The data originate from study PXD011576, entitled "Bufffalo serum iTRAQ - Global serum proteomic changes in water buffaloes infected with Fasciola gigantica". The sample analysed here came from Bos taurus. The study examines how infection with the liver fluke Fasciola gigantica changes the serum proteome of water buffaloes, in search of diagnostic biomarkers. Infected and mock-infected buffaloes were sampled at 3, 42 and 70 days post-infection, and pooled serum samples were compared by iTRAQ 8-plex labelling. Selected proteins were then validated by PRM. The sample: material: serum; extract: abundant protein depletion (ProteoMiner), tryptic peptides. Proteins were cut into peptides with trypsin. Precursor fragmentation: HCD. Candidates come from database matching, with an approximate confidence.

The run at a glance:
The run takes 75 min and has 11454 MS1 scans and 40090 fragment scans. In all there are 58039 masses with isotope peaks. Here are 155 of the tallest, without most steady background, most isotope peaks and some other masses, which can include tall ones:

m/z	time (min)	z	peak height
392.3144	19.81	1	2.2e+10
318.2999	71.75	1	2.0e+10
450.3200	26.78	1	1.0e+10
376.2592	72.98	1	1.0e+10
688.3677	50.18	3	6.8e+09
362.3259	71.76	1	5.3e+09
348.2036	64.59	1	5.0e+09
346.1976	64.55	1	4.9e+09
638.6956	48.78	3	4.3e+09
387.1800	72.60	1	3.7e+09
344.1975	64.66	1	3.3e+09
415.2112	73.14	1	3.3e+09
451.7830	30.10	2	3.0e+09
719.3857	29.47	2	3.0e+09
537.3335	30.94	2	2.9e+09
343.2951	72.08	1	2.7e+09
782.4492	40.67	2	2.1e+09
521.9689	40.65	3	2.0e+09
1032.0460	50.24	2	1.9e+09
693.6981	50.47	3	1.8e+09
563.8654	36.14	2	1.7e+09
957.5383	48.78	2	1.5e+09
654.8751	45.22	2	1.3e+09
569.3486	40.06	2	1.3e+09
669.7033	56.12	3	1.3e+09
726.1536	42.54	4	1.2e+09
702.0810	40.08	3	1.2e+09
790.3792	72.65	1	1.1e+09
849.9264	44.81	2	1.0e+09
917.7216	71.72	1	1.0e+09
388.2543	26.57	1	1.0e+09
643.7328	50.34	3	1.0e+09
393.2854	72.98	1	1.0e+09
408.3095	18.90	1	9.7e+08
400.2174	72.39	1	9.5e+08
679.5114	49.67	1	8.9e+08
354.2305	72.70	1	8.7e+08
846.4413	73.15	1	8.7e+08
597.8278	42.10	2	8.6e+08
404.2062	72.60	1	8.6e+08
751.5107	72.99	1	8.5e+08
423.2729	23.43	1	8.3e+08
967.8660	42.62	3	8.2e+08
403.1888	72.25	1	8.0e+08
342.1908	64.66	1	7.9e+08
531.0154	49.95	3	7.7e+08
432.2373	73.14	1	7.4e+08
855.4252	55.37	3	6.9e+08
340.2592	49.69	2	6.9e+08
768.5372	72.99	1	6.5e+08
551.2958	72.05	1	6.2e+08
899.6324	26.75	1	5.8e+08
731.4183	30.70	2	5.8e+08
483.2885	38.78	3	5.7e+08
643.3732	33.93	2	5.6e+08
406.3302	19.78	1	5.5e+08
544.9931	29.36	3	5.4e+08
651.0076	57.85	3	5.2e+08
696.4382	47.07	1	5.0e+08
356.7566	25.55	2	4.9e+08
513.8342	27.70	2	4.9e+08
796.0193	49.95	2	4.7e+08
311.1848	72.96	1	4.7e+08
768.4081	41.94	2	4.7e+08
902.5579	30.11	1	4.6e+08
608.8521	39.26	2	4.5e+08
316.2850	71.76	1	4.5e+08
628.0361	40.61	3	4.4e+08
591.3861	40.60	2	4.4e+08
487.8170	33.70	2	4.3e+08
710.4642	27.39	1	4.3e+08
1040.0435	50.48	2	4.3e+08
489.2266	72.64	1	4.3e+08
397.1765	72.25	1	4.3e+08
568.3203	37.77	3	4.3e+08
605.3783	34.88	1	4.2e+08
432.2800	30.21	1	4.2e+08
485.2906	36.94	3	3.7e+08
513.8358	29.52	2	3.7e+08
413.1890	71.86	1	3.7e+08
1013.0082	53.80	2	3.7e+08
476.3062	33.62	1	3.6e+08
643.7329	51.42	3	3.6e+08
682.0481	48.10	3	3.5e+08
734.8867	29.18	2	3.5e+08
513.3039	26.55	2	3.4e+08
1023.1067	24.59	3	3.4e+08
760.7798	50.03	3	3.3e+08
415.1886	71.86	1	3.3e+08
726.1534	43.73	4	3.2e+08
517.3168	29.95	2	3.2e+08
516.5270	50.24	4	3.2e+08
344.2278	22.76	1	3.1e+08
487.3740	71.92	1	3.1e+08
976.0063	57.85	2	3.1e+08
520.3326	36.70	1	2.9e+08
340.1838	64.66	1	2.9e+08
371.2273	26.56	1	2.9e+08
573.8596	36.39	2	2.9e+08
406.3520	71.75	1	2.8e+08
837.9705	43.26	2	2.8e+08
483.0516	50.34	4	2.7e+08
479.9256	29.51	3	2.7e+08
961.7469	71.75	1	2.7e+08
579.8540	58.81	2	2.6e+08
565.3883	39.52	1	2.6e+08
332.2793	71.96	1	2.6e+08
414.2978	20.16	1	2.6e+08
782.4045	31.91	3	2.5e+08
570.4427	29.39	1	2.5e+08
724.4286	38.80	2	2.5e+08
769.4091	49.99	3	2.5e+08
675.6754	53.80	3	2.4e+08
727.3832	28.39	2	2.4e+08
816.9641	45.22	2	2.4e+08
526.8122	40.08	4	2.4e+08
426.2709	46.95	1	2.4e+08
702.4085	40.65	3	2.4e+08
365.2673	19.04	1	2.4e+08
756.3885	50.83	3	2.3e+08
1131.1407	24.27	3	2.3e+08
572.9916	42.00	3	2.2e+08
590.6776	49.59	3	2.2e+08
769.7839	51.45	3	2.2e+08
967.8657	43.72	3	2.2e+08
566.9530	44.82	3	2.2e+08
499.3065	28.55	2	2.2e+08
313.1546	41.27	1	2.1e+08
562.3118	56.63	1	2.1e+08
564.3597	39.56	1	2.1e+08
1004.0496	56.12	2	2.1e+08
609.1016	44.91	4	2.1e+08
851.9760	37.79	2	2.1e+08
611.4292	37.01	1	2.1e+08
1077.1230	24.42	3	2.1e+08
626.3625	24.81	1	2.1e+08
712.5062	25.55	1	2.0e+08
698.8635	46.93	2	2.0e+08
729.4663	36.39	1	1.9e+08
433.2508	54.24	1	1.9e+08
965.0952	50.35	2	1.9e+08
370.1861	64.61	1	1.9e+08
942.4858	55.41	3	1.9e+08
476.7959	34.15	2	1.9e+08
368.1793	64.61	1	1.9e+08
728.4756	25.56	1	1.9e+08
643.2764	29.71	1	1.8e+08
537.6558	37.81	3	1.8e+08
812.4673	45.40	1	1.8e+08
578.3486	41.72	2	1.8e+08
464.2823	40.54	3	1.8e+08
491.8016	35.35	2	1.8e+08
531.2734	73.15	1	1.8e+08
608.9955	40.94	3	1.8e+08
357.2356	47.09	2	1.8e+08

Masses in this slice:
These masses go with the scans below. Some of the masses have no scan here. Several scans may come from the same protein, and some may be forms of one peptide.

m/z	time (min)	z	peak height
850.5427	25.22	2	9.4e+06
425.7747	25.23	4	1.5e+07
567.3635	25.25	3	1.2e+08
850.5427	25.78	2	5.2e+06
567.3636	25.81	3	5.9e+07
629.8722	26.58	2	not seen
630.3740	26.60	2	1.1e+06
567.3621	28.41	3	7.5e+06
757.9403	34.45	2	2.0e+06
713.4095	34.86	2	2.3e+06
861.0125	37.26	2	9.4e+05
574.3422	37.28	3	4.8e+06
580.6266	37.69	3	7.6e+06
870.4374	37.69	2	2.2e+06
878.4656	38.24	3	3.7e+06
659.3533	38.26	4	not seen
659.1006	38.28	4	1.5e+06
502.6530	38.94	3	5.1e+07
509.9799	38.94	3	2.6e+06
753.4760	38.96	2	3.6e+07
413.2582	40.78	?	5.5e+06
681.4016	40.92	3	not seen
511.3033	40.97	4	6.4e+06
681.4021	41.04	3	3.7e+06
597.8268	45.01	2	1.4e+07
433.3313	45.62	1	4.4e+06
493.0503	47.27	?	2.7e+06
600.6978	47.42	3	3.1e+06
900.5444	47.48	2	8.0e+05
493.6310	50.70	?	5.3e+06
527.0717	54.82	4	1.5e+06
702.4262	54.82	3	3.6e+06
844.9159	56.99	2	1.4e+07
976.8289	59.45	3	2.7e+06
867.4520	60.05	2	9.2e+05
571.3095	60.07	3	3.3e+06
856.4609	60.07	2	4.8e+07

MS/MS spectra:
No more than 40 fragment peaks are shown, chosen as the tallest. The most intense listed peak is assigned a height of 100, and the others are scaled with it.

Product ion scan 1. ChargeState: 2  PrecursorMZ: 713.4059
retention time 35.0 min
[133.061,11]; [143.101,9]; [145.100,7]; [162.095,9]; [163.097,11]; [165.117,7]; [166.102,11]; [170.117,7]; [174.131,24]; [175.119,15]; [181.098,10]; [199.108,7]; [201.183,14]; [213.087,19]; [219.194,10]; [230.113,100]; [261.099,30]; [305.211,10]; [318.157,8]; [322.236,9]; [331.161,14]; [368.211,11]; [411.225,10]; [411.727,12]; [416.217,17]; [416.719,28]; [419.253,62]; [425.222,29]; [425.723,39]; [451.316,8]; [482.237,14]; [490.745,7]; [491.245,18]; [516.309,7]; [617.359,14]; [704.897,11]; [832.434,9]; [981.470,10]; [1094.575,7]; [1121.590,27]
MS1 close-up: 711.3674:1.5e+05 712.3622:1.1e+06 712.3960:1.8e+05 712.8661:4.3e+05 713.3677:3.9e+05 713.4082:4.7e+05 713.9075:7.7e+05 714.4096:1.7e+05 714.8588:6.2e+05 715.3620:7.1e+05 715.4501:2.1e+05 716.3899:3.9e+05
Sequence: (itraq8)-TQYELIAQR
Confidence: 0.60
Not ruled out: another sequence or form (prob. 0.40)
What each peak is:
y(1)	175.119
parent-NH3++	704.897
intact tag	305.211
b(2)-H2O	516.309

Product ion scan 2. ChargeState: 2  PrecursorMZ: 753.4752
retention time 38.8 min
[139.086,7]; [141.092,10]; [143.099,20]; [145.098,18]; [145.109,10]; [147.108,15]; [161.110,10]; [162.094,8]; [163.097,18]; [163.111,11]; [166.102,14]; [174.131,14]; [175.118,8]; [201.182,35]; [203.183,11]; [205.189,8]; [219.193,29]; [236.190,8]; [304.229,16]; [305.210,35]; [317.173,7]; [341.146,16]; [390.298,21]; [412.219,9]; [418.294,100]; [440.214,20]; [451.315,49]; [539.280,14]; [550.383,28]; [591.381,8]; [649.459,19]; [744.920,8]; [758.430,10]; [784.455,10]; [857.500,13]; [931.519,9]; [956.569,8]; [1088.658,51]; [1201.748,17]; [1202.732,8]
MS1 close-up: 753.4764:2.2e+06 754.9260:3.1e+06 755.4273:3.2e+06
Sequence: (itraq8)-LPENVVVK(itraq8)
Confidence: 0.99
Not ruled out: none in contention
Protein: Serpin A3-1 (SERPINA3-1, Q9TTE1, Bos taurus) (or a close relative)
What each peak is:
b(1)	418.294
y(7)	1088.658
y(1)	451.315
intact tag	305.210
y(2)	550.383
a(1)	390.298
internal-PENV	440.214
y(3)	649.459
internal-PEN	341.146
internal-PENVV	539.280
b(5)	857.500
b(4)	758.430
b(6)	956.569

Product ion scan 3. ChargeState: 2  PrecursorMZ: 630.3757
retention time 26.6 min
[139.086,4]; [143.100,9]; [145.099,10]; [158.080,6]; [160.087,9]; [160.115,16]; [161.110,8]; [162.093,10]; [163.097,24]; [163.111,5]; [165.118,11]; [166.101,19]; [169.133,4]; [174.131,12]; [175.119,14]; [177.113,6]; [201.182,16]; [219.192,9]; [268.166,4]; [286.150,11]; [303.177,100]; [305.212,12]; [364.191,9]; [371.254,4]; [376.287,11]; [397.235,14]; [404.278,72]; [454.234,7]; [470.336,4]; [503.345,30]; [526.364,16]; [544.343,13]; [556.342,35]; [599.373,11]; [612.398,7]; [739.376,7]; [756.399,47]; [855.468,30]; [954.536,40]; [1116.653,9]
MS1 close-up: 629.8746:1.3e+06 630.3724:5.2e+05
Sequence: (itraq8)-VVPVAADQR isolated at M+1
Confidence: 0.95
Not ruled out: none in contention
Protein: Tenascin XB (TNXB, A0AAA9RSG2, Bos taurus)
What each peak is:
y(2)	303.177
b(1)	404.278
y(7)	756.399
y(8)	855.468
b(2)	503.345
y(1)	175.119
intact tag	305.212
y(2)-NH3	286.150
a(1)	376.287
y(7)-NH3	739.376
internal-PVA	268.166

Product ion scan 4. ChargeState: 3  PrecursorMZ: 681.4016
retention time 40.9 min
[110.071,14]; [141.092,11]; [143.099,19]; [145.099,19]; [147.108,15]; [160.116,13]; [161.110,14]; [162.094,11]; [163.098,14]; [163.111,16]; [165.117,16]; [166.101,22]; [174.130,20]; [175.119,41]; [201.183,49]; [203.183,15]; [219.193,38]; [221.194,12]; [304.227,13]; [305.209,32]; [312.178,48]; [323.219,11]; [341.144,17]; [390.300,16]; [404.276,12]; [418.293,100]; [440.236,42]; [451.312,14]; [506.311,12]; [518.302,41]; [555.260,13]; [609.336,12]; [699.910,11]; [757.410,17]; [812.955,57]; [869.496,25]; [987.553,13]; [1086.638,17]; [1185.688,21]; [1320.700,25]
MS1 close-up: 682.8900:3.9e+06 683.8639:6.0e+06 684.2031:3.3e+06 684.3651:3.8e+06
Against scan 2, this peptide measures about 536.25 Da heavier. Shared peaks include that scan's b(1). Moved by the same mass: that scan's y(1) to 987.553 (y(5) here), y(2) to 1086.638 (y(6) here), y(3) to 1185.688 (y(7) here).
Sequence: (itraq8)-LPENVVVK(itraq8)DQHR
Confidence: 0.99
Not ruled out: none in contention
Protein: Serpin A3-1 (SERPINA3-1, Q9TTE1, Bos taurus) (or a close relative)
What each peak is:
b(1)	418.293
y(11)++	812.955
y(2)	312.178
y(3)	440.236
y(1)	175.119
y(7)	1185.688
y(6)	1086.638
internal-PEN	341.144
a(1)	390.300
imm(H)	110.071
y(4)	555.260
y(5)	987.553
y(9)++	699.910

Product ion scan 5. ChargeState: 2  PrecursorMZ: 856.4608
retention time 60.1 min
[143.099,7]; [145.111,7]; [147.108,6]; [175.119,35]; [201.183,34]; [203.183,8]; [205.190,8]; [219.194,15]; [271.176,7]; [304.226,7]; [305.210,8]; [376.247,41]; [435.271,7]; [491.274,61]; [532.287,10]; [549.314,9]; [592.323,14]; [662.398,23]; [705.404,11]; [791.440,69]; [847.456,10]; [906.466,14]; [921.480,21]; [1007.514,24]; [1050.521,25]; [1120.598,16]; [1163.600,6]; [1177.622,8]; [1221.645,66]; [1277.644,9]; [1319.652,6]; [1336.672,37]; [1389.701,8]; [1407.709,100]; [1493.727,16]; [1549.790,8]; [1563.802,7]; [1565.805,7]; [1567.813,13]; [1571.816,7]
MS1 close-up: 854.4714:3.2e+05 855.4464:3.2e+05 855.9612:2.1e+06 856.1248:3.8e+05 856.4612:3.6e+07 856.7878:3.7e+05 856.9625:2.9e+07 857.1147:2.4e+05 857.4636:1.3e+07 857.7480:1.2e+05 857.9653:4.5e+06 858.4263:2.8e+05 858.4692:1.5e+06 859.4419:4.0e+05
Sequence: (itraq8)-ADTLTDEINFLR
Confidence: 0.99
Not ruled out: none in contention
Protein: Keratin, type II cytoskeletal 6A (KRT6A, P02538, Homo sapiens) (or a close relative), a common contaminant
What each peak is:
y(6)	791.440
y(10)	1221.645
b(2)	491.274
b(1)	376.247
y(11)	1336.672
y(1)	175.119
b(7)	1050.521
y(8)	1007.514
y(5)	662.398
b(6)	921.480
y(9)	1120.598
y(7)	906.466
b(3)	592.323
b(4)	705.404
y(4)-NH3	532.287
parent-H2O++	847.456
y(4)	549.314
b(9)	1277.644
intact tag	305.210
y(2)-NH3	271.176
y(3)	435.271
y(11)-NH3	1319.652
b(8)	1163.600

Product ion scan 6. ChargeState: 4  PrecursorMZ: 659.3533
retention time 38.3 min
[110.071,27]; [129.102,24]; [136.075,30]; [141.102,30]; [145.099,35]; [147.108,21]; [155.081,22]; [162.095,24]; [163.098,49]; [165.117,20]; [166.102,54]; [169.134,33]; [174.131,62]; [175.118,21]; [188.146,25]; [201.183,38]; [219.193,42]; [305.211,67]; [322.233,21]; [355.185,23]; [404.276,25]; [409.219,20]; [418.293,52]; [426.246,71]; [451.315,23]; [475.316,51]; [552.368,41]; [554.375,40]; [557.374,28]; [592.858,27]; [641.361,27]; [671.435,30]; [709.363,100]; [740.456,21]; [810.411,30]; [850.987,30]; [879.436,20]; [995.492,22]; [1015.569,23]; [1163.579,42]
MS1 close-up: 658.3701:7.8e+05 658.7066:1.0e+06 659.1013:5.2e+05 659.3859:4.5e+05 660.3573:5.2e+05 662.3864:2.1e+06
Sequence: (itraq8)-LGPVSAEGTTGPVPAGQTPGEPGPR isolated at M+1
Confidence: 0.90
Not ruled out: none in contention
Protein: Tenascin XB (TNXB, A0AAA9RSG2, Bos taurus)
What each peak is:
y(7)	709.363
y(4)	426.246
intact tag	305.211
b(1)	418.293
b(2)	475.316
y(12)	1163.579
y(8)	810.411
b(4)	671.435
y(7)++	355.185
b(8)	1015.569
y(10)	995.492
b(5)-H2O	740.456
y(1)	175.118
y(4)-NH3	409.219

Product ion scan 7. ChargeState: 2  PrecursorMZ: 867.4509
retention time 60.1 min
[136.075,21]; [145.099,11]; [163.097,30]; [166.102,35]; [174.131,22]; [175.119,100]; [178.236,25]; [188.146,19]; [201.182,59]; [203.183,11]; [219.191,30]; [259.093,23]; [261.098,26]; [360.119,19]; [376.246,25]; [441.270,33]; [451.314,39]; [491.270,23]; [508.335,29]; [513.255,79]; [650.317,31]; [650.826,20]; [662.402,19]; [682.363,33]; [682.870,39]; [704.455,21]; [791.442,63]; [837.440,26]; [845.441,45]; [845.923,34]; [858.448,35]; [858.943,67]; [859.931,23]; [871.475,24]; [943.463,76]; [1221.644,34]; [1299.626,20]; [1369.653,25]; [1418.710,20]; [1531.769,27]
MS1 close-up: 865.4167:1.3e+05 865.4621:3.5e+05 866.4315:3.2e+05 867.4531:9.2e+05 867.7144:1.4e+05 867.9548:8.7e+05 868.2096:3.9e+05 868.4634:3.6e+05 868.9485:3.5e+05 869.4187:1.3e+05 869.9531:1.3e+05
Relative to scan 5, this peptide measures about 21.98 Da heavier. Recurring here: that scan's b(1), y(1), y(5), y(6) and y(10). Moved by the same mass: that scan's b(2) to 513.255, b(6) to 943.463, b(9) to 1299.626.
Sequence: (itraq8)-ADTLTDEINFLR + a sodium ion in place of a proton (+21.982 Da) (site open)
Confidence: 0.90
Not ruled out: none in contention
Protein: Keratin, type II cytoskeletal 6A (KRT6A, P02538, Homo sapiens) (or a close relative), a common contaminant
What each peak is:
y(1)	175.119
b(2)	513.255
b(6)	943.463
parent-NH3++	858.943
y(6)	791.442
parent-H2O++	858.448
y(10)	1221.644
b(1)	376.246
b(9)	1299.626
y(5)	662.402

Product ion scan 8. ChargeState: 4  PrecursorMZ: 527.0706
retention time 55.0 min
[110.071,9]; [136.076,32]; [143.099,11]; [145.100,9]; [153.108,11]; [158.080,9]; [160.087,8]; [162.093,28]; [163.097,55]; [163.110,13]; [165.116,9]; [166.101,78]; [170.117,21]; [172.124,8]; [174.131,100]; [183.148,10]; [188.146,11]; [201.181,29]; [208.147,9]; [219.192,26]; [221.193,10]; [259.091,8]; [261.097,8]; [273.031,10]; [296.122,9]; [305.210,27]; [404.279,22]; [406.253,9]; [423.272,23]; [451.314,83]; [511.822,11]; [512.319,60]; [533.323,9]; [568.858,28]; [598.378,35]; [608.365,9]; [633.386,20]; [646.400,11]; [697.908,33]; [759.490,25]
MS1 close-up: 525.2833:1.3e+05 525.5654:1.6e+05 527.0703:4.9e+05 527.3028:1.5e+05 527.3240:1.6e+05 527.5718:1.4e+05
Sequence: (itraq8)-TQGK(itraq8)IEELFK(itraq8)
Confidence: 0.99
Not ruled out: none in contention
Protein: Serpin A3-1 (SERPINA3-1, Q9TTE1, Bos taurus) (or a close relative)
What each peak is:
y(1)	451.314
b(4)++	512.319
y(2)	598.378
b(7)++	697.908
b(5)++	568.858
intact tag	305.210
b(6)++	633.386
b(1)	406.253

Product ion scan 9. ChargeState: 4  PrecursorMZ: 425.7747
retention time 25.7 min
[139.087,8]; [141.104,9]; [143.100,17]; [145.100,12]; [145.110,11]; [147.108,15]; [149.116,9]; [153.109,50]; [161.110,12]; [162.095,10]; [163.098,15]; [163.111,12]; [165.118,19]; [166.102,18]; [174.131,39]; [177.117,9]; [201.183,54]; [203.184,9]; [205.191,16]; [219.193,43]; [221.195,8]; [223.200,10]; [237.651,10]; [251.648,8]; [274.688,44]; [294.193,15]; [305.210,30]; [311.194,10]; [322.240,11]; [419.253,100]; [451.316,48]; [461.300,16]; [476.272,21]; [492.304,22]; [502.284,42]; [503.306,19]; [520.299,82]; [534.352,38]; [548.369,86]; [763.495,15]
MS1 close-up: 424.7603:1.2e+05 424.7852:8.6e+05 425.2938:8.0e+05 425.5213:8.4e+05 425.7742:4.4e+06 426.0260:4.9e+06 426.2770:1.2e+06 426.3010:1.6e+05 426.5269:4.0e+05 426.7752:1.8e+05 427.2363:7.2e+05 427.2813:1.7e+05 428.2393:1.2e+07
Sequence: (itraq8)-TNISK(itraq8)PK(itraq8)
Confidence: 0.95
Not ruled out: none in contention
Protein: Copine-9 (CPNE9, A0AAA9TYT0, Bos taurus)
What each peak is:
y(2)	548.369
b(2)	520.299
y(1)	451.316
y(2)++	274.688
y(4)++	534.352
intact tag	305.210
a(2)	492.304

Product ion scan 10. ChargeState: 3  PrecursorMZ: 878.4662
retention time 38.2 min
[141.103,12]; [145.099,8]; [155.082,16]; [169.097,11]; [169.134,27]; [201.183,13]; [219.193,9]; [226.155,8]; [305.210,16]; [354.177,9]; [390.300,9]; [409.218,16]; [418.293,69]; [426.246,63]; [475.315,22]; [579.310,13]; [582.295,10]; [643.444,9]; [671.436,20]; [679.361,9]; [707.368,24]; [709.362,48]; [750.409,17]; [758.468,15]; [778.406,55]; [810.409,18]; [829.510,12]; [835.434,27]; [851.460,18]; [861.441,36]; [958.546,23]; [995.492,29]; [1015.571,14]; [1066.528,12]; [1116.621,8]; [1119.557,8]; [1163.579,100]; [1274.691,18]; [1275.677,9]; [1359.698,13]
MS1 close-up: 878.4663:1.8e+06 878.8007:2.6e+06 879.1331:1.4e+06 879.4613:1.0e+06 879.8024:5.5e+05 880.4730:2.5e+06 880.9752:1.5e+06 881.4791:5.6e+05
Sequence: (itraq8)-LGPVSAEGTTGPVPAGQTPGEPGPR
Confidence: 0.99
Not ruled out: none in contention
Protein: Tenascin XB (TNXB, A0AAA9RSG2, Bos taurus)
What each peak is:
y(12)	1163.579
b(1)	418.293
y(4)	426.246
y(7)	709.362
y(10)	995.492
b(7)	958.546
b(2)	475.315
b(4)	671.436
y(8)	810.409
b(11)	1274.691
internal-GP	155.082
intact tag	305.210
y(4)-NH3	409.218
b(5)	758.468
b(8)	1015.571
y(14)	1359.698
y(11)	1066.528
b(6)	829.510
internal-PA-CO	141.103
internal-PA	169.097
y(12)++	582.295
a(1)	390.300
a(4)	643.444
internal-PAGQ	354.177
b(9)	1116.621

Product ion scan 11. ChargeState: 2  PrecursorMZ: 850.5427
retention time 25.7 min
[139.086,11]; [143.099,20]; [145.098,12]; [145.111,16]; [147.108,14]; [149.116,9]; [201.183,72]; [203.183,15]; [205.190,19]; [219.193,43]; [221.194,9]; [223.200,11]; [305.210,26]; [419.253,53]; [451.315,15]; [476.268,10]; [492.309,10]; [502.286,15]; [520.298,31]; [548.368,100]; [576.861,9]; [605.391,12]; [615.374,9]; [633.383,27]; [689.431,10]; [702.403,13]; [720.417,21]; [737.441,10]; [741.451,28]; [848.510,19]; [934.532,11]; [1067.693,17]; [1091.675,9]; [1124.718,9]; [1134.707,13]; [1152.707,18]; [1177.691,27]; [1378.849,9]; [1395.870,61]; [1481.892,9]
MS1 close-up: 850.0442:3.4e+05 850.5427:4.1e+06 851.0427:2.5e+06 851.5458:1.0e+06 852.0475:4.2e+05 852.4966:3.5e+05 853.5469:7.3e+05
Same neutral mass as scan 9, at another charge and at about the same time. Recurring here: scan 9's b(2), y(1) and y(2).
Sequence: (itraq8)-TNISK(itraq8)PK(itraq8)
Confidence: 0.90
Not ruled out: none in contention
Protein: Copine-9 (CPNE9, A0AAA9TYT0, Bos taurus)
What each peak is:
y(2)	548.368
b(2)	520.298
b(3)	633.383
intact tag	305.210
b(4)	720.417
b(5)	1152.707
y(4)	1067.693
y(1)	451.315
b(2)-H2O	502.286
b(4)-H2O	702.403
b(5)-H2O	1134.707
a(3)	605.391
a(2)	492.309
b(3)-H2O	615.374
a(5)	1124.718
b(5)++	576.861

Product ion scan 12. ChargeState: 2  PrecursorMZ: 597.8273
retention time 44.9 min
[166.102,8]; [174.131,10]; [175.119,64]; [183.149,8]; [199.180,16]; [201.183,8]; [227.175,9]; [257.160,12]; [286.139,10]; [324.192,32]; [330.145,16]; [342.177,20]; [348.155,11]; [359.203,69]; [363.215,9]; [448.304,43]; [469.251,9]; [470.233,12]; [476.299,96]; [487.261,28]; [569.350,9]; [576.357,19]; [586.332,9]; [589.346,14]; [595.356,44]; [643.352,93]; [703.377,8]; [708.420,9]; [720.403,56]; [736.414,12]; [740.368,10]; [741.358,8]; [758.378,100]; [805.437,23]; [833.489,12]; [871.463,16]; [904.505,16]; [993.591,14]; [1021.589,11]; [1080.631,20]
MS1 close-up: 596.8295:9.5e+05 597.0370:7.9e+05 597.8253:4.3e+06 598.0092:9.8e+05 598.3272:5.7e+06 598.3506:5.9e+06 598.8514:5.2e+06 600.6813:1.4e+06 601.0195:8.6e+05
Sequence: (ac)-APLLPSPSNTR
Confidence: 0.50
Not ruled out: (ac)-APLLPSSPNTR (prob. 0.15); another sequence or form (prob. 0.35)
Protein: Protrudin (ZFYVE27, A0AAA9SMW5, Bos taurus), if the peptide is right
What each peak is for the leading candidate:
y(7)	758.378
y(1)	175.119
b(3)	324.192
y(8)	871.463
y(7)-H2O	740.368
y(7)-NH3	741.358

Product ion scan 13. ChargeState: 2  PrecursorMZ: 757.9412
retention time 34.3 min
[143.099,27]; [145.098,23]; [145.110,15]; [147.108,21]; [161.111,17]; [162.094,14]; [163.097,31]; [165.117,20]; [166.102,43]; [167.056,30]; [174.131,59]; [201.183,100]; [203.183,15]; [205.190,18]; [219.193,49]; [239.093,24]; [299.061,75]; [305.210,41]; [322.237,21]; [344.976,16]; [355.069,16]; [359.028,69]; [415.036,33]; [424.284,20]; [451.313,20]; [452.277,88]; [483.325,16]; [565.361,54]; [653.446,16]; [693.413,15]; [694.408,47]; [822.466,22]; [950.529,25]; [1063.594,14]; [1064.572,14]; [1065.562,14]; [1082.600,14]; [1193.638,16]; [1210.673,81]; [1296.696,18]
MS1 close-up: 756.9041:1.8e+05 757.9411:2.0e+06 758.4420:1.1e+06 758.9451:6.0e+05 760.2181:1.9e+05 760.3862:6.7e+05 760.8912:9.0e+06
Sequence: (itraq8)-FLEQQNK(itraq8)
Confidence: 0.98
Not ruled out: none in contention
Protein: Keratin, type II cytoskeletal 6A (KRT6A, P02538, Homo sapiens) (or a close relative), a common contaminant
What each peak is:
b(1)	452.277
b(2)	565.361
b(3)	694.408
intact tag	305.210
b(5)	950.529
b(4)	822.466
y(1)	451.313
a(1)	424.284
y(3)	693.413
b(6)	1064.572
y(6)	1063.594

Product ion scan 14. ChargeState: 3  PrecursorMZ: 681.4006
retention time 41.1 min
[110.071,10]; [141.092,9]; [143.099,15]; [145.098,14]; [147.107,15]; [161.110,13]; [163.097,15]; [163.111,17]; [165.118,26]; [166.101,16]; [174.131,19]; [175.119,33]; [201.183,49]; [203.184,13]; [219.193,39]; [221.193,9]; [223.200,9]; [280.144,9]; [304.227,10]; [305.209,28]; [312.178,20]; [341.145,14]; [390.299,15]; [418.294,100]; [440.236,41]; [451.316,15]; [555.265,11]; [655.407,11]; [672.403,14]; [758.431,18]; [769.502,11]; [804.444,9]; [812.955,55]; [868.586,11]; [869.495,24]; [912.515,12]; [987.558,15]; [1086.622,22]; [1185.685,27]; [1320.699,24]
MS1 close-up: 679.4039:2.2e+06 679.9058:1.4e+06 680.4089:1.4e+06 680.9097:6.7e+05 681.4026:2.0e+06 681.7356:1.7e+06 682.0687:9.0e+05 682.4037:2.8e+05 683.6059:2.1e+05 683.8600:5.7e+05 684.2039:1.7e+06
The same precursor as scan 4 and at about the same time. Shared peaks include that scan's y(1), y(2), y(3), y(4), y(5), y(6), y(7) and y(11)++.
Sequence: (itraq8)-LPENVVVK(itraq8)DQHR
Confidence: 0.99
Not ruled out: none in contention
Protein: Serpin A3-1 (SERPINA3-1, Q9TTE1, Bos taurus) (or a close relative)
What each peak is:
b(1)	418.294
y(11)++	812.955
y(3)	440.236
y(1)	175.119
intact tag	305.209
y(7)	1185.685
y(6)	1086.622
y(2)	312.178
b(4)	758.431
y(5)	987.558
a(1)	390.299
internal-PEN	341.145
y(4)	555.265
imm(H)	110.071
y(11)-NH3++	804.444

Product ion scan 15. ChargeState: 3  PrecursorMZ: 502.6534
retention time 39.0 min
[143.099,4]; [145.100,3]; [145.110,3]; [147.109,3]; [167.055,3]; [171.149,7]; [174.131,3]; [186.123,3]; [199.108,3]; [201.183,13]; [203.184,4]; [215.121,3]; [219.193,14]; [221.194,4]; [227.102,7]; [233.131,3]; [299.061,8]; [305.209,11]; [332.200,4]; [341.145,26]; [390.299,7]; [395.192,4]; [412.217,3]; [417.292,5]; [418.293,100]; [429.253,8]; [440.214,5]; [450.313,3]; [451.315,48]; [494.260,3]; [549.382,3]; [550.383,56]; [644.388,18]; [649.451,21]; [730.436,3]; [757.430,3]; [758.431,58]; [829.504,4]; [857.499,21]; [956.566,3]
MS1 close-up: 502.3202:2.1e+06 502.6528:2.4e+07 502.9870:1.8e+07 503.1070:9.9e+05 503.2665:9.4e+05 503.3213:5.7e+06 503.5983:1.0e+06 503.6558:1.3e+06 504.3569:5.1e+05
Same neutral mass as scan 2, at another charge and at about the same time. Shared peaks include scan 2's b(1), b(4), b(5), b(6), y(1), y(2) and y(3).
Sequence: (itraq8)-LPENVVVK(itraq8)
Confidence: 0.99
Not ruled out: none in contention
Protein: Serpin A3-1 (SERPINA3-1, Q9TTE1, Bos taurus) (or a close relative)
What each peak is:
b(1)	418.293
b(4)	758.431
y(2)	550.383
y(1)	451.315
internal-PEN	341.145
y(3)	649.451
b(5)	857.499
b(3)	644.388
intact tag	305.209
a(1)	390.299
internal-PE	227.102
internal-PENV	440.214
a(5)	829.504
a(4)	730.436
b(6)	956.566
internal-PE-CO	199.108

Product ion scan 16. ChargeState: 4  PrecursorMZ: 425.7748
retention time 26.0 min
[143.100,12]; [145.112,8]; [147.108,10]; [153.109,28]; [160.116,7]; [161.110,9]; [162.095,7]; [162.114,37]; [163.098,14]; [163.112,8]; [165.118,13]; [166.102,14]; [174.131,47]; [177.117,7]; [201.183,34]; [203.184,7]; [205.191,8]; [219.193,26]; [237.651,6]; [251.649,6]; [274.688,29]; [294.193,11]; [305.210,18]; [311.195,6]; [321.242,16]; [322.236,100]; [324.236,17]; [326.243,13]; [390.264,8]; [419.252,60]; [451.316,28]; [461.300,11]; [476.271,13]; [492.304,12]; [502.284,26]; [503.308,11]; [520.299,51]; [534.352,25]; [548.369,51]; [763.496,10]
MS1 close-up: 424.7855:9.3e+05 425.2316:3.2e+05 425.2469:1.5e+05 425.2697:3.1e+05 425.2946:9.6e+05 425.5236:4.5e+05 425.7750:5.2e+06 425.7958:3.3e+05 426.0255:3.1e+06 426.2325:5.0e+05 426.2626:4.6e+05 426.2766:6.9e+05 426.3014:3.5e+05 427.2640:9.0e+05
Same precursor as scan 9 and at about the same time. Recurring here: scan 9's b(2), y(1), y(2), y(2)++ and y(4)++.
Sequence: (itraq8)-TNISK(itraq8)PK(itraq8)
Confidence: 0.95
Not ruled out: none in contention
Protein: Copine-9 (CPNE9, A0AAA9TYT0, Bos taurus)
What each peak is:
y(2)	548.369
b(2)	520.299
y(2)++	274.688
y(1)	451.316
y(4)++	534.352
intact tag	305.210
a(2)	492.304

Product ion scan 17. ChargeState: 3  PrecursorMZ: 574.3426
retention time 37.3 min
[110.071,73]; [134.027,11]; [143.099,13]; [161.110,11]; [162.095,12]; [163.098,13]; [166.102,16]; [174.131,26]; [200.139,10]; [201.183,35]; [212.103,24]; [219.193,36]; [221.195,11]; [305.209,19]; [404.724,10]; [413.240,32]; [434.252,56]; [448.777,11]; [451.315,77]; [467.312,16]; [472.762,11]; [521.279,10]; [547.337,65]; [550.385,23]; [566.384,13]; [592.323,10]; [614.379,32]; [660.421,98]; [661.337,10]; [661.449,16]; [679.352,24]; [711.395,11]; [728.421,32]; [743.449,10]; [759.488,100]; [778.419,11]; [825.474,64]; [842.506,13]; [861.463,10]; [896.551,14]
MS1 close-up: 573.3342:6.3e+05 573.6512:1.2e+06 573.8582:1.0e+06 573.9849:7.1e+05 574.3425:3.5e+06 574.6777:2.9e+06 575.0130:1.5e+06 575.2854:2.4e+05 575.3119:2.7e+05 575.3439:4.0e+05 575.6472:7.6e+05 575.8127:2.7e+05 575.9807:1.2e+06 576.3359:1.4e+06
Sequence: (itraq8)-EIIVHPNYK(itraq8)
Confidence: 0.99
Not ruled out: none in contention
Protein: Plasma kallikrein (KLKB1, Q2KJ63, Bos taurus)
What each peak is:
b(4)	759.488
b(3)	660.421
y(1)	451.315
imm(H)	110.071
b(2)	547.337
y(4)	825.474
b(1)	434.252
y(2)	614.379
y(3)	728.421
y(4)++	413.240
internal-PN	212.103
intact tag	305.209
b(5)	896.551
y(3)-NH3	711.395
b(5)++	448.777
y(4)-NH3++	404.724

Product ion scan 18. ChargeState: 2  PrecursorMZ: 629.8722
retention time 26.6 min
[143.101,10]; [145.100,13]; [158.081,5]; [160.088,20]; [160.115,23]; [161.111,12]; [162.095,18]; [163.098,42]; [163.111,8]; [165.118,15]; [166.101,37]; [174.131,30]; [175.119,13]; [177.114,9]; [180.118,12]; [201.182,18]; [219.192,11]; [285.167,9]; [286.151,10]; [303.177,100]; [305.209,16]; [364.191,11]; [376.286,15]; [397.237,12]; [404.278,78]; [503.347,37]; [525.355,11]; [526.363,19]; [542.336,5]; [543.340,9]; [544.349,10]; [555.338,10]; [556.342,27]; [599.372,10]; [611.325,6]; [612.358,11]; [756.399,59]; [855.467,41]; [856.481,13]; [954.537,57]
Sequence: (itraq8)-VVPVAADQR
Confidence: 0.60
Not ruled out: another sequence or form (prob. 0.40)
Protein: Tenascin XB (TNXB, A0AAA9RSG2, Bos taurus), if the peptide is right
What each peak is:
y(2)	303.177
b(1)	404.278
y(7)	756.399
y(8)	855.467
b(2)	503.347
a(1)	376.286
y(1)	175.119
y(2)-NH3	286.151
y(2)-H2O	285.167

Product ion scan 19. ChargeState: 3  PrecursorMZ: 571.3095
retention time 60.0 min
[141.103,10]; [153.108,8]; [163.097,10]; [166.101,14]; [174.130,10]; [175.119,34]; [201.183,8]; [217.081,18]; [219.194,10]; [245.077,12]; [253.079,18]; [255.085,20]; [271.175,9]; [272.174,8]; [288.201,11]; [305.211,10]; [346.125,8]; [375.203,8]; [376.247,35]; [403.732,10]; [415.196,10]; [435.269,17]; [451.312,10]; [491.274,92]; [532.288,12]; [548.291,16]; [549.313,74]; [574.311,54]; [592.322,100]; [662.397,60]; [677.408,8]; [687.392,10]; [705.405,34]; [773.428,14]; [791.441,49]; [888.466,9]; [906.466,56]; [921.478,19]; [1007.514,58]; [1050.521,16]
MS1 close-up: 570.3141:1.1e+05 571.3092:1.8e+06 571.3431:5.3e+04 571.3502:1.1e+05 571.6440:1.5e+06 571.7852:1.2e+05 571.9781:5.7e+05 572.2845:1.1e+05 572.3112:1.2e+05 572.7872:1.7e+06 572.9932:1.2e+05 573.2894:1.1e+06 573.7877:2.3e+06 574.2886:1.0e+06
The same neutral mass as scan 5, at another charge and at about the same time. Recurring here: that scan's b(7), y(1), y(3), y(4), y(5), y(6), y(7) and y(8).
Sequence: (itraq8)-ADTLTDEINFLR
Confidence: 0.99
Not ruled out: none in contention
Protein: Keratin, type II cytoskeletal 6A (KRT6A, P02538, Homo sapiens) (or a close relative), a common contaminant
What each peak is:
b(3)	592.322
b(2)	491.274
y(4)	549.313
y(5)	662.397
y(8)	1007.514
y(7)	906.466
b(3)-H2O	574.311
y(6)	791.441
b(1)	376.247
y(1)	175.119
b(4)	705.405
b(6)	921.478
internal-DT	217.081
y(3)	435.269
b(7)	1050.521
y(6)-H2O	773.428
internal-DE	245.077
y(4)-NH3	532.288
y(2)	288.201
intact tag	305.211
b(4)-H2O	687.392
y(2)-NH3	271.175
a(4)	677.408
internal-INF	375.203
internal-TDE	346.125

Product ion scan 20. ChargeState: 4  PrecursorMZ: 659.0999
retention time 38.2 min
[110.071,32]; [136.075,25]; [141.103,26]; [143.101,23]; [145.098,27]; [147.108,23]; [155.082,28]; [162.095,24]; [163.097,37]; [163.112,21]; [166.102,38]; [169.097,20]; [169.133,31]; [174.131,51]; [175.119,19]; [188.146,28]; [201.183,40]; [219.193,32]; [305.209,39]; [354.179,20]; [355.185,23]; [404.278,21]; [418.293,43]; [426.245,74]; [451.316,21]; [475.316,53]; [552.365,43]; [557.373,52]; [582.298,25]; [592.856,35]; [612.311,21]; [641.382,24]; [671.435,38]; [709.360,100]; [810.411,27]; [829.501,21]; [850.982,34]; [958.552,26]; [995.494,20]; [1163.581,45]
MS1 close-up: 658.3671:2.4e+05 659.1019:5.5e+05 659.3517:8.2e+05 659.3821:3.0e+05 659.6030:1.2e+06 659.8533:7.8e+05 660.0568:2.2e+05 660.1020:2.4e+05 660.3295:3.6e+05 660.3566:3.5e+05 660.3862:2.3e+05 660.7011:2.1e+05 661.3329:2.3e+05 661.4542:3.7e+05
The same neutral mass as scan 10, in a different charge state and at about the same time. Shared peaks include scan 10's b(6), b(7), y(4), y(7), y(8), y(10), y(12) and y(12)++.
Sequence: (itraq8)-LGPVSAEGTTGPVPAGQTPGEPGPR
Confidence: 0.99
Not ruled out: none in contention
Protein: Tenascin XB (TNXB, A0AAA9RSG2, Bos taurus)
What each peak is:
y(7)	709.360
y(4)	426.245
b(2)	475.316
y(12)	1163.581
b(1)	418.293
b(4)	671.435
internal-GP	155.082
y(8)	810.411
b(7)	958.552
internal-PA-CO	141.103
y(12)++	582.298
y(7)++	355.185
b(6)	829.501
y(6)	612.311
internal-PA	169.097
y(10)	995.494
internal-PAGQ	354.179
y(1)	175.119

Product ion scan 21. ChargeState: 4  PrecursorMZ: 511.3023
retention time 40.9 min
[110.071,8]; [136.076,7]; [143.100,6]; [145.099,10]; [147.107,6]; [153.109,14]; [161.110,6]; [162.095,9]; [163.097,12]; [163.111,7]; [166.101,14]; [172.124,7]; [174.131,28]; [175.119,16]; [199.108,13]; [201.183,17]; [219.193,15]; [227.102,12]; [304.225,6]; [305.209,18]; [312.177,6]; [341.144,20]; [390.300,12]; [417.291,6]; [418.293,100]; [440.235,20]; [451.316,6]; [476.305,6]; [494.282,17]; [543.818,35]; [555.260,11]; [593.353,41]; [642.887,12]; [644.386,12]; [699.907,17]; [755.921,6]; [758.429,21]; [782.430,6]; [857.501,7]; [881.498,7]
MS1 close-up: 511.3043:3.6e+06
The same neutral mass as scan 14, in a different charge state and at about the same time. Shared peaks include that scan's b(1), b(4), y(1), y(2), y(3) and y(4).
Sequence: (itraq8)-LPENVVVK(itraq8)DQHR
Confidence: 0.99
Not ruled out: none in contention
Protein: Serpin A3-1 (SERPINA3-1, Q9TTE1, Bos taurus) (or a close relative)
What each peak is:
b(1)	418.293
y(7)++	593.353
y(6)++	543.818
b(4)	758.429
y(3)	440.235
internal-PEN	341.144
intact tag	305.209
y(5)++	494.282
y(9)++	699.907
y(1)	175.119
internal-PE-CO	199.108
y(8)++	642.887
internal-PE	227.102
b(3)	644.386
a(1)	390.300
y(4)	555.260
imm(H)	110.071
b(5)	857.501
y(10)-NH3++	755.921
y(2)	312.177

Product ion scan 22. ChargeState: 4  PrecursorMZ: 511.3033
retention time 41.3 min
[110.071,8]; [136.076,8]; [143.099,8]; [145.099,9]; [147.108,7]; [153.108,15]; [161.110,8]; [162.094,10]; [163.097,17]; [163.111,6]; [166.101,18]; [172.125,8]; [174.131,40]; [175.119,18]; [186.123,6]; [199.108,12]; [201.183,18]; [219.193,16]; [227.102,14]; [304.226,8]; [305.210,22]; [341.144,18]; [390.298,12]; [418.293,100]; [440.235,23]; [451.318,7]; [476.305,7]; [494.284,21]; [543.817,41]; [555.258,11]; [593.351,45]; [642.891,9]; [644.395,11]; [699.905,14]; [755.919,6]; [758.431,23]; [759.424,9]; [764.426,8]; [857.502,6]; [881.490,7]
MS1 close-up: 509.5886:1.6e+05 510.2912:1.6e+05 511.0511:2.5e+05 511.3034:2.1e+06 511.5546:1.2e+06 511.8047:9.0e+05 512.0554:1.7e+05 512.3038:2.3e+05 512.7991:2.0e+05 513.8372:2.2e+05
The same neutral mass as scan 4, in a different charge state and at about the same time. The peaks in common include scan 4's b(1), y(1), y(3), y(4) and y(9)++.
Sequence: (itraq8)-LPENVVVK(itraq8)DQHR
Confidence: 0.99
Not ruled out: none in contention
Protein: Serpin A3-1 (SERPINA3-1, Q9TTE1, Bos taurus) (or a close relative)
What each peak is:
b(1)	418.293
y(7)++	593.351
y(6)++	543.817
y(3)	440.235
b(4)	758.431
intact tag	305.210
y(5)++	494.284
internal-PEN	341.144
y(1)	175.119
internal-PE	227.102
y(9)++	699.905
internal-PE-CO	199.108
a(1)	390.298
b(3)	644.395
y(4)	555.258
y(8)++	642.891
y(10)++	764.426
imm(H)	110.071
y(10)-NH3++	755.919
b(5)	857.502

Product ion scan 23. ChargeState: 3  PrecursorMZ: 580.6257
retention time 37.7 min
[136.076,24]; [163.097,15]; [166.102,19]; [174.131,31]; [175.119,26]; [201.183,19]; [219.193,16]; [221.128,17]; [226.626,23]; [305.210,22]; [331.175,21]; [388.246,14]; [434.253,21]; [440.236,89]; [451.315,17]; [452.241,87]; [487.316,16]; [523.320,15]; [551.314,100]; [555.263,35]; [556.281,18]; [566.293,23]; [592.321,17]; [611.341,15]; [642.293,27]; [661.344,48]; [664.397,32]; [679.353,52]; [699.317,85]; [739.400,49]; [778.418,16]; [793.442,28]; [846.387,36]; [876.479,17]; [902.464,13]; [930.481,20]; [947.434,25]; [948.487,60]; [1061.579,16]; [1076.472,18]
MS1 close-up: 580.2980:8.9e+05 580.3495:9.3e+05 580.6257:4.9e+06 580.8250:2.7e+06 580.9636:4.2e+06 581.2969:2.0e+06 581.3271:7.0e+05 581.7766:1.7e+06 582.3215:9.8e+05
Sequence: (itraq8)-M(ox)NLYGFHDHQR isolated at M+2
Confidence: 0.90
Not ruled out: none in contention
Protein: Tenascin XB (TNXB, A0AAA9RSG2, Bos taurus)
What each peak is:
y(3)	440.236
y(4)	555.263
y(1)	175.119
imm(Y)	136.076
b(2)	566.293
intact tag	305.210

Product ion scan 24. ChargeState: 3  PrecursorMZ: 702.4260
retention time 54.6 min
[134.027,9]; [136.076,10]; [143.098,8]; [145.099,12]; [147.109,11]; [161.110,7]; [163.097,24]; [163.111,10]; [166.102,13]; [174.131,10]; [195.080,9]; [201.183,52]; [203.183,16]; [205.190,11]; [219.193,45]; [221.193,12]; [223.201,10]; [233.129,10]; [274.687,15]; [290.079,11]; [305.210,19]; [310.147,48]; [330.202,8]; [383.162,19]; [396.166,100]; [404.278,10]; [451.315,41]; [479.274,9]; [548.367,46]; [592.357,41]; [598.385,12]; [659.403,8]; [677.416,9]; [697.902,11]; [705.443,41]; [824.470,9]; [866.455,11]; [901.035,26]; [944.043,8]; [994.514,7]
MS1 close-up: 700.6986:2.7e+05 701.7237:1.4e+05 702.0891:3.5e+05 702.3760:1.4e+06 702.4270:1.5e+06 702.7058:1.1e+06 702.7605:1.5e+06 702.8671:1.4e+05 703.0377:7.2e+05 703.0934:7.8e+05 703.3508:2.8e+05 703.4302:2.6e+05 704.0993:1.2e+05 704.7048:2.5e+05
The same neutral mass as scan 8, at another charge and at about the same time. The peaks in common include scan 8's b(7)++, y(1) and y(2).
Sequence: (itraq8)-TQGK(itraq8)IEELFK(itraq8)
Confidence: 0.90
Not ruled out: none in contention
Protein: Serpin A3-1 (SERPINA3-1, Q9TTE1, Bos taurus) (or a close relative)
What each peak is:
y(1)	451.315
y(2)	598.385
b(7)++	697.902

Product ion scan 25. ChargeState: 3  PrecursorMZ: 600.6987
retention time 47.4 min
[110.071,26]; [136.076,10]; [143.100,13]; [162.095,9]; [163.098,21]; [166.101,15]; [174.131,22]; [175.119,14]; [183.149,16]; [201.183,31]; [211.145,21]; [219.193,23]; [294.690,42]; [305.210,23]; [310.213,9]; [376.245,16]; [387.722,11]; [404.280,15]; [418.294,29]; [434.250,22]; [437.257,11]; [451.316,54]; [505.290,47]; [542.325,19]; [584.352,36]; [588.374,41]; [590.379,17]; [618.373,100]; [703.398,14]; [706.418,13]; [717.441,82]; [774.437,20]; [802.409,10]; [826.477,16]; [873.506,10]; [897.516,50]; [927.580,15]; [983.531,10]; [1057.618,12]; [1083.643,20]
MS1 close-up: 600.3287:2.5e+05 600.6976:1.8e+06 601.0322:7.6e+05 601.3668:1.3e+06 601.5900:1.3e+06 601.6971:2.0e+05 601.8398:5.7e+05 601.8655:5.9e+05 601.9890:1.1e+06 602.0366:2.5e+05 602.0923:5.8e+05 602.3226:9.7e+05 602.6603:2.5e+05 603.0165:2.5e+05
Sequence: (itraq8)-EALVPLVADHK(itraq8)
Confidence: 0.99
Not ruled out: none in contention
Protein: Serine protease HGFAC (HGFAC, E1BCW0, Bos taurus)
What each peak is:
b(3)	618.373
b(4)	717.441
y(1)	451.316
b(2)	505.290
y(2)++	294.690
y(2)	588.374
imm(H)	110.071
intact tag	305.210
b(1)	434.250
internal-PL	211.145
y(4)	774.437
y(7)	1083.643
y(7)++	542.325
a(3)	590.379
internal-PL-CO	183.149
b(6)	927.580
y(3)	703.398
y(5)++	437.257
y(4)++	387.722
y(5)	873.506
internal-LVP	310.213

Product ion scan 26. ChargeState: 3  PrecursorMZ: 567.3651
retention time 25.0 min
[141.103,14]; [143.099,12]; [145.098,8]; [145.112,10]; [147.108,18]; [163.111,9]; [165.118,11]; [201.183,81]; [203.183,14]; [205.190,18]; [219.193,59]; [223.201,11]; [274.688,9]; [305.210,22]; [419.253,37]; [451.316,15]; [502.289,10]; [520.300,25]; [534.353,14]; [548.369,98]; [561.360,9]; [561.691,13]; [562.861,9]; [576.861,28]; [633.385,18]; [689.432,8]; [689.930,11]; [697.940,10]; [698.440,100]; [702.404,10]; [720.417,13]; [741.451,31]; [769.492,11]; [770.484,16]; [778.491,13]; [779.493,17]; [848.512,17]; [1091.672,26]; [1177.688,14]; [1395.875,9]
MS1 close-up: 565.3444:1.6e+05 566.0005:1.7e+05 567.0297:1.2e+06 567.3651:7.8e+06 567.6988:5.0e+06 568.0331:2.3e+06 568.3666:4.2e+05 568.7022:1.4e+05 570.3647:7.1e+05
The same neutral mass as scan 11, at another charge. The peaks in common include that scan's b(2), b(3), b(4), b(5)++, y(1) and y(2).
Sequence: (itraq8)-TNISK(itraq8)PK(itraq8)
Confidence: 0.95
Not ruled out: none in contention
Protein: Copine-9 (CPNE9, A0AAA9TYT0, Bos taurus)
What each peak is:
y(2)	548.369
b(5)++	576.861
b(2)	520.300
intact tag	305.210
b(3)	633.385
y(1)	451.316
y(4)++	534.353
parent-NH3+++	561.691
b(4)	720.417
b(2)-H2O	502.289
b(4)-H2O	702.404
y(2)++	274.688
parent-H2O+++	561.360

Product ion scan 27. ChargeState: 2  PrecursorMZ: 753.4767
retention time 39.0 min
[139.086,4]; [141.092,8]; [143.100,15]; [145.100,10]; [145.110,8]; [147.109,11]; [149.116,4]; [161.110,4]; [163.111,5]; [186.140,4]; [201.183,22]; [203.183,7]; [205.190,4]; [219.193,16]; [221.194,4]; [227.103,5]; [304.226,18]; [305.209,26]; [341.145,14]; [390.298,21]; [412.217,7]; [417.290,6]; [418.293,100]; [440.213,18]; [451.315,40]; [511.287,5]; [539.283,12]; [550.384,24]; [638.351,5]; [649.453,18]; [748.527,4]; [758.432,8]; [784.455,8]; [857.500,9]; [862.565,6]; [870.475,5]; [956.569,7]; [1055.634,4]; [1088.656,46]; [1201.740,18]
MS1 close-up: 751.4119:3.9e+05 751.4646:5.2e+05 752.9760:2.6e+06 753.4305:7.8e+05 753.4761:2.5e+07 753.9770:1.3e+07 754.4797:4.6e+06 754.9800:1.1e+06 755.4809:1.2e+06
The same neutral mass as scan 15, at another charge and at about the same time. The peaks in common include scan 15's b(1), b(4), b(5), b(6), y(1), y(2) and y(3).
Sequence: (itraq8)-LPENVVVK(itraq8)
Confidence: 0.99
Not ruled out: none in contention
Protein: Serpin A3-1 (SERPINA3-1, Q9TTE1, Bos taurus) (or a close relative)
What each peak is:
b(1)	418.293
y(7)	1088.656
y(1)	451.315
intact tag	305.209
y(2)	550.384
a(1)	390.298
internal-PENV	440.213
y(3)	649.453
internal-PEN	341.145
internal-PENVV	539.283
b(5)	857.500
b(4)	758.432
b(6)	956.569
y(5)	862.565
internal-PE	227.103
internal-PENVVV	638.351
b(7)	1055.634
y(4)	748.527

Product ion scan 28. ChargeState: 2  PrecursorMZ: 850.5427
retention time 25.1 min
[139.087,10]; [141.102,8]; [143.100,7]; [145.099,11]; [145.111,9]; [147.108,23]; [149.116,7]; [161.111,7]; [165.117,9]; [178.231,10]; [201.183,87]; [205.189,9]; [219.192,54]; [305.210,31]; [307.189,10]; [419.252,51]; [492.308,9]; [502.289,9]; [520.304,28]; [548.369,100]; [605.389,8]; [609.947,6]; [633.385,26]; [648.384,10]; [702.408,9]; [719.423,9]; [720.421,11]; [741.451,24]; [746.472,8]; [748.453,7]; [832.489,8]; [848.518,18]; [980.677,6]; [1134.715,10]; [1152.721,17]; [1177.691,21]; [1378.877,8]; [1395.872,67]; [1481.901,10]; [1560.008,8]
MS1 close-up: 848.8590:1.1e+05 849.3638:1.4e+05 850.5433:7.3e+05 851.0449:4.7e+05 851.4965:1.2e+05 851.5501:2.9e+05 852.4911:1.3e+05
The same precursor as scan 11. The peaks in common include scan 11's b(2), b(3), b(4), b(5) and y(2).
Sequence: (itraq8)-TNISK(itraq8)PK(itraq8)
Confidence: 0.85
Not ruled out: another sequence or form (prob. 0.15)
Protein: Copine-9 (CPNE9, A0AAA9TYT0, Bos taurus)
What each peak is:
y(2)	548.369
b(2)	520.304
b(3)	633.385
b(5)	1152.721
b(4)	720.421
b(5)-H2O	1134.715
a(2)	492.308
b(2)-H2O	502.289
b(4)-H2O	702.408
a(3)	605.389
y(3)	980.677

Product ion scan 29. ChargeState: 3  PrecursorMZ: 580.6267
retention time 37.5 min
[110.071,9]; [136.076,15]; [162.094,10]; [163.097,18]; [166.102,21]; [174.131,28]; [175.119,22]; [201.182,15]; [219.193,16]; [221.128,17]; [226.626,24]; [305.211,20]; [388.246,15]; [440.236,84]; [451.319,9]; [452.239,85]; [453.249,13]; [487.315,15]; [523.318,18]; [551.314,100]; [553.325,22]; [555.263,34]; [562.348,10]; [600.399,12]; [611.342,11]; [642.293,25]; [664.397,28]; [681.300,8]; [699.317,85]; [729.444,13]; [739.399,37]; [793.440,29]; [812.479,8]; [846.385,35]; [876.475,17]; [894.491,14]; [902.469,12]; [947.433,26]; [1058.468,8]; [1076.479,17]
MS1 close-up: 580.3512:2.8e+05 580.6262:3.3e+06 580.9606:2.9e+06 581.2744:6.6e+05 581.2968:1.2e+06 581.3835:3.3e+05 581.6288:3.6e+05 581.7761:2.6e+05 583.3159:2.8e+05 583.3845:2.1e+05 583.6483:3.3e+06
Sequence: unknown

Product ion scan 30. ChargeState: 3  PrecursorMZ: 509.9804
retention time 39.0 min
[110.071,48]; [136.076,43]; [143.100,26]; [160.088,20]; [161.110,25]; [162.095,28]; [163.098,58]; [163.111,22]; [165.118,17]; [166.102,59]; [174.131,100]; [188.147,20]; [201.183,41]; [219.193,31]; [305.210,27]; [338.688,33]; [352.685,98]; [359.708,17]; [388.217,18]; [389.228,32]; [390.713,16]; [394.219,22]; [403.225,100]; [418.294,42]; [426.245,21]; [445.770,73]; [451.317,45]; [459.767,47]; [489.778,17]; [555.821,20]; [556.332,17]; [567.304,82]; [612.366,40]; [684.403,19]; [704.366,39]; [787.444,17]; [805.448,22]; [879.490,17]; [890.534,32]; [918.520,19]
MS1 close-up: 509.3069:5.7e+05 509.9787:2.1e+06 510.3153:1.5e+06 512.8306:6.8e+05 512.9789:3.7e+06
Sequence: (itraq8)-LPENVVVK(itraq8) plus a sodium ion in place of a proton (+21.982 Da), site not determined
Confidence: 0.35
Not ruled out: another sequence or form (prob. 0.65)
Protein: Serpin A3-1 (SERPINA3-1, Q9TTE1, Bos taurus) (or a close relative), if the peptide is right
What each peak is:
y(1)	451.317
b(1)	418.294
y(7)++	555.821
b(5)	879.490

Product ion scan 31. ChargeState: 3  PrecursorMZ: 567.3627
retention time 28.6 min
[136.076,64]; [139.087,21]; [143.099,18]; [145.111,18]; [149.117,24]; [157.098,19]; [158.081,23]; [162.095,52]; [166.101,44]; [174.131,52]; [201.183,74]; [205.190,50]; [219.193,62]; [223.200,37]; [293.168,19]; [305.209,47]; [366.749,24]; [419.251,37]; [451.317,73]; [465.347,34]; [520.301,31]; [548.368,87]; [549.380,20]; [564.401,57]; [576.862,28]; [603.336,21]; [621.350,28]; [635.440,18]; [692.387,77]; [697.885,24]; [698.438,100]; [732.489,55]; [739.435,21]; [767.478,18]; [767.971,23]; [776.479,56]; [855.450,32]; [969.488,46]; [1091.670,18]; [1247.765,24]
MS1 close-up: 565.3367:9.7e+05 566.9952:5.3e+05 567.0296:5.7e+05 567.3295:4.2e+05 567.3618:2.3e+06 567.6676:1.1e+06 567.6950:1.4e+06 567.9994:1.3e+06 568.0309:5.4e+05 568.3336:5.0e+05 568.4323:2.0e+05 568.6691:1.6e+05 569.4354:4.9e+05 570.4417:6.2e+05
Same neutral mass as scan 9, at another charge, but 3 min later. Shared peaks include that scan's b(2), y(1) and y(2).
Sequence: (itraq8)-TNISK(itraq8)PK(itraq8)
Confidence: 0.65
Not ruled out: (itraq8)-NTPRHILIK(itraq8) (prob. 0.05); another sequence or form (prob. 0.30)
Protein: Copine-9 (CPNE9, A0AAA9TYT0, Bos taurus), if the peptide is right
What each peak is for the leading candidate:
y(2)	548.368
y(1)	451.317
b(2)	520.301
b(5)++	576.862

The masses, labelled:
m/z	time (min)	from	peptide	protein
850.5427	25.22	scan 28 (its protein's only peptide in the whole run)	(itraq8)-TNISK(itraq8)PK(itraq8)	CPNE9 (rests on one peptide)
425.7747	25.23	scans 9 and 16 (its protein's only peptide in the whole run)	(itraq8)-TNISK(itraq8)PK(itraq8)	CPNE9 (rests on one peptide)
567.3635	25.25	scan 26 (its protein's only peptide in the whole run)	(itraq8)-TNISK(itraq8)PK(itraq8)	CPNE9 (rests on one peptide)
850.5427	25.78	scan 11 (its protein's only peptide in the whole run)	(itraq8)-TNISK(itraq8)PK(itraq8)	CPNE9 (rests on one peptide)
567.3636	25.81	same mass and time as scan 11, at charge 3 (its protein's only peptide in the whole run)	(itraq8)-TNISK(itraq8)PK(itraq8)	CPNE9 (rests on one peptide)
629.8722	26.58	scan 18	(itraq8)-VVPVAADQR (uncertain)	TNXB, if the peptide is right
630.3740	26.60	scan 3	(itraq8)-VVPVAADQR isolated at M+1	TNXB
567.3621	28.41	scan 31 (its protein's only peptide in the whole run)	(itraq8)-TNISK(itraq8)PK(itraq8) (uncertain)	CPNE9, if the peptide is right (rests on one peptide)
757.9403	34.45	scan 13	(itraq8)-FLEQQNK(itraq8)	KRT6A of Homo sapiens (or a close relative), a contaminant
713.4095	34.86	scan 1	(itraq8)-TQYELIAQR (uncertain)	-
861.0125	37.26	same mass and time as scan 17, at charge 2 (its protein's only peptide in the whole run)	(itraq8)-EIIVHPNYK(itraq8)	KLKB1 (rests on one peptide)
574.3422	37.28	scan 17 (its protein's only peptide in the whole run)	(itraq8)-EIIVHPNYK(itraq8)	KLKB1 (rests on one peptide)
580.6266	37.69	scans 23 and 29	(itraq8)-M(ox)NLYGFHDHQR isolated at M+2	TNXB
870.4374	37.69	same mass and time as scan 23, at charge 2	(itraq8)-M(ox)NLYGFHDHQR isolated at M+2	TNXB
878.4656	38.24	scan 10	(itraq8)-LGPVSAEGTTGPVPAGQTPGEPGPR	TNXB
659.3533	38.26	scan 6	(itraq8)-LGPVSAEGTTGPVPAGQTPGEPGPR isolated at M+1	TNXB
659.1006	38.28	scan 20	(itraq8)-LGPVSAEGTTGPVPAGQTPGEPGPR	TNXB
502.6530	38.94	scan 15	(itraq8)-LPENVVVK(itraq8)	SERPINA3-1 (or a close relative)
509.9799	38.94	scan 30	(itraq8)-LPENVVVK(itraq8) and a sodium ion in place of a proton (+21.982 Da), position not fixed by the fragments (only a guess)	SERPINA3-1 (or a close relative), if the peptide is right
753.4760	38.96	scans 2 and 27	(itraq8)-LPENVVVK(itraq8)	SERPINA3-1 (or a close relative)
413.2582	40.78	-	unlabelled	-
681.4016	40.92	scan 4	(itraq8)-LPENVVVK(itraq8)DQHR	SERPINA3-1 (or a close relative)
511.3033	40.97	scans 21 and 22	(itraq8)-LPENVVVK(itraq8)DQHR	SERPINA3-1 (or a close relative)
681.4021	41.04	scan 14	(itraq8)-LPENVVVK(itraq8)DQHR	SERPINA3-1 (or a close relative)
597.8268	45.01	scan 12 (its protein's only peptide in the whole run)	(ac)-APLLPSPSNTR (uncertain)	ZFYVE27, if the peptide is right (rests on one peptide)
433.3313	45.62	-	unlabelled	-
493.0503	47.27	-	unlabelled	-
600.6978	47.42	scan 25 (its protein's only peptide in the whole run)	(itraq8)-EALVPLVADHK(itraq8)	HGFAC (rests on one peptide)
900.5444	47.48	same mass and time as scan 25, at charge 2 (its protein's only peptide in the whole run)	(itraq8)-EALVPLVADHK(itraq8)	HGFAC (rests on one peptide)
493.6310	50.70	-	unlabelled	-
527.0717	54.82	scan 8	(itraq8)-TQGK(itraq8)IEELFK(itraq8)	SERPINA3-1 (or a close relative)
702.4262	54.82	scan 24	(itraq8)-TQGK(itraq8)IEELFK(itraq8)	SERPINA3-1 (or a close relative)
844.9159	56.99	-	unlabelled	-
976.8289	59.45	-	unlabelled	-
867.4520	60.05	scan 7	(itraq8)-ADTLTDEINFLR + a sodium ion in place of a proton (+21.982 Da) (site open)	KRT6A of Homo sapiens (or a close relative), a contaminant
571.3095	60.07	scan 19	(itraq8)-ADTLTDEINFLR	KRT6A of Homo sapiens (or a close relative), a contaminant
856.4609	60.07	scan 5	(itraq8)-ADTLTDEINFLR	KRT6A of Homo sapiens (or a close relative), a contaminant

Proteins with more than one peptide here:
- Scans 2, 4, 8, 14, 15, 21, 22, 24 and 27: 3 peptides of Serpin A3-1 (SERPINA3-1, Q9TTE1, Bos taurus). These scans cover residues 25-36 and 182-191 of its 411 residues. Each could also come from a close relative. Scan 30 may belong here too.
- Scans 3, 6, 10, 20 and 23: 3 peptides of Tenascin XB (TNXB, A0AAA9RSG2, Bos taurus). These scans cover residues 1895-1903, 3243-3253 and 3763-3787 of its 4372 residues. Scan 18 may belong here too.
- Scans 5, 7, 13 and 19: 2 peptides of Keratin, type II cytoskeletal 6A (KRT6A, P02538, Homo sapiens), a common contaminant. These scans cover residues 183-189 and 288-299 of its 564 residues. 1 of the peptides could also come from a close relative.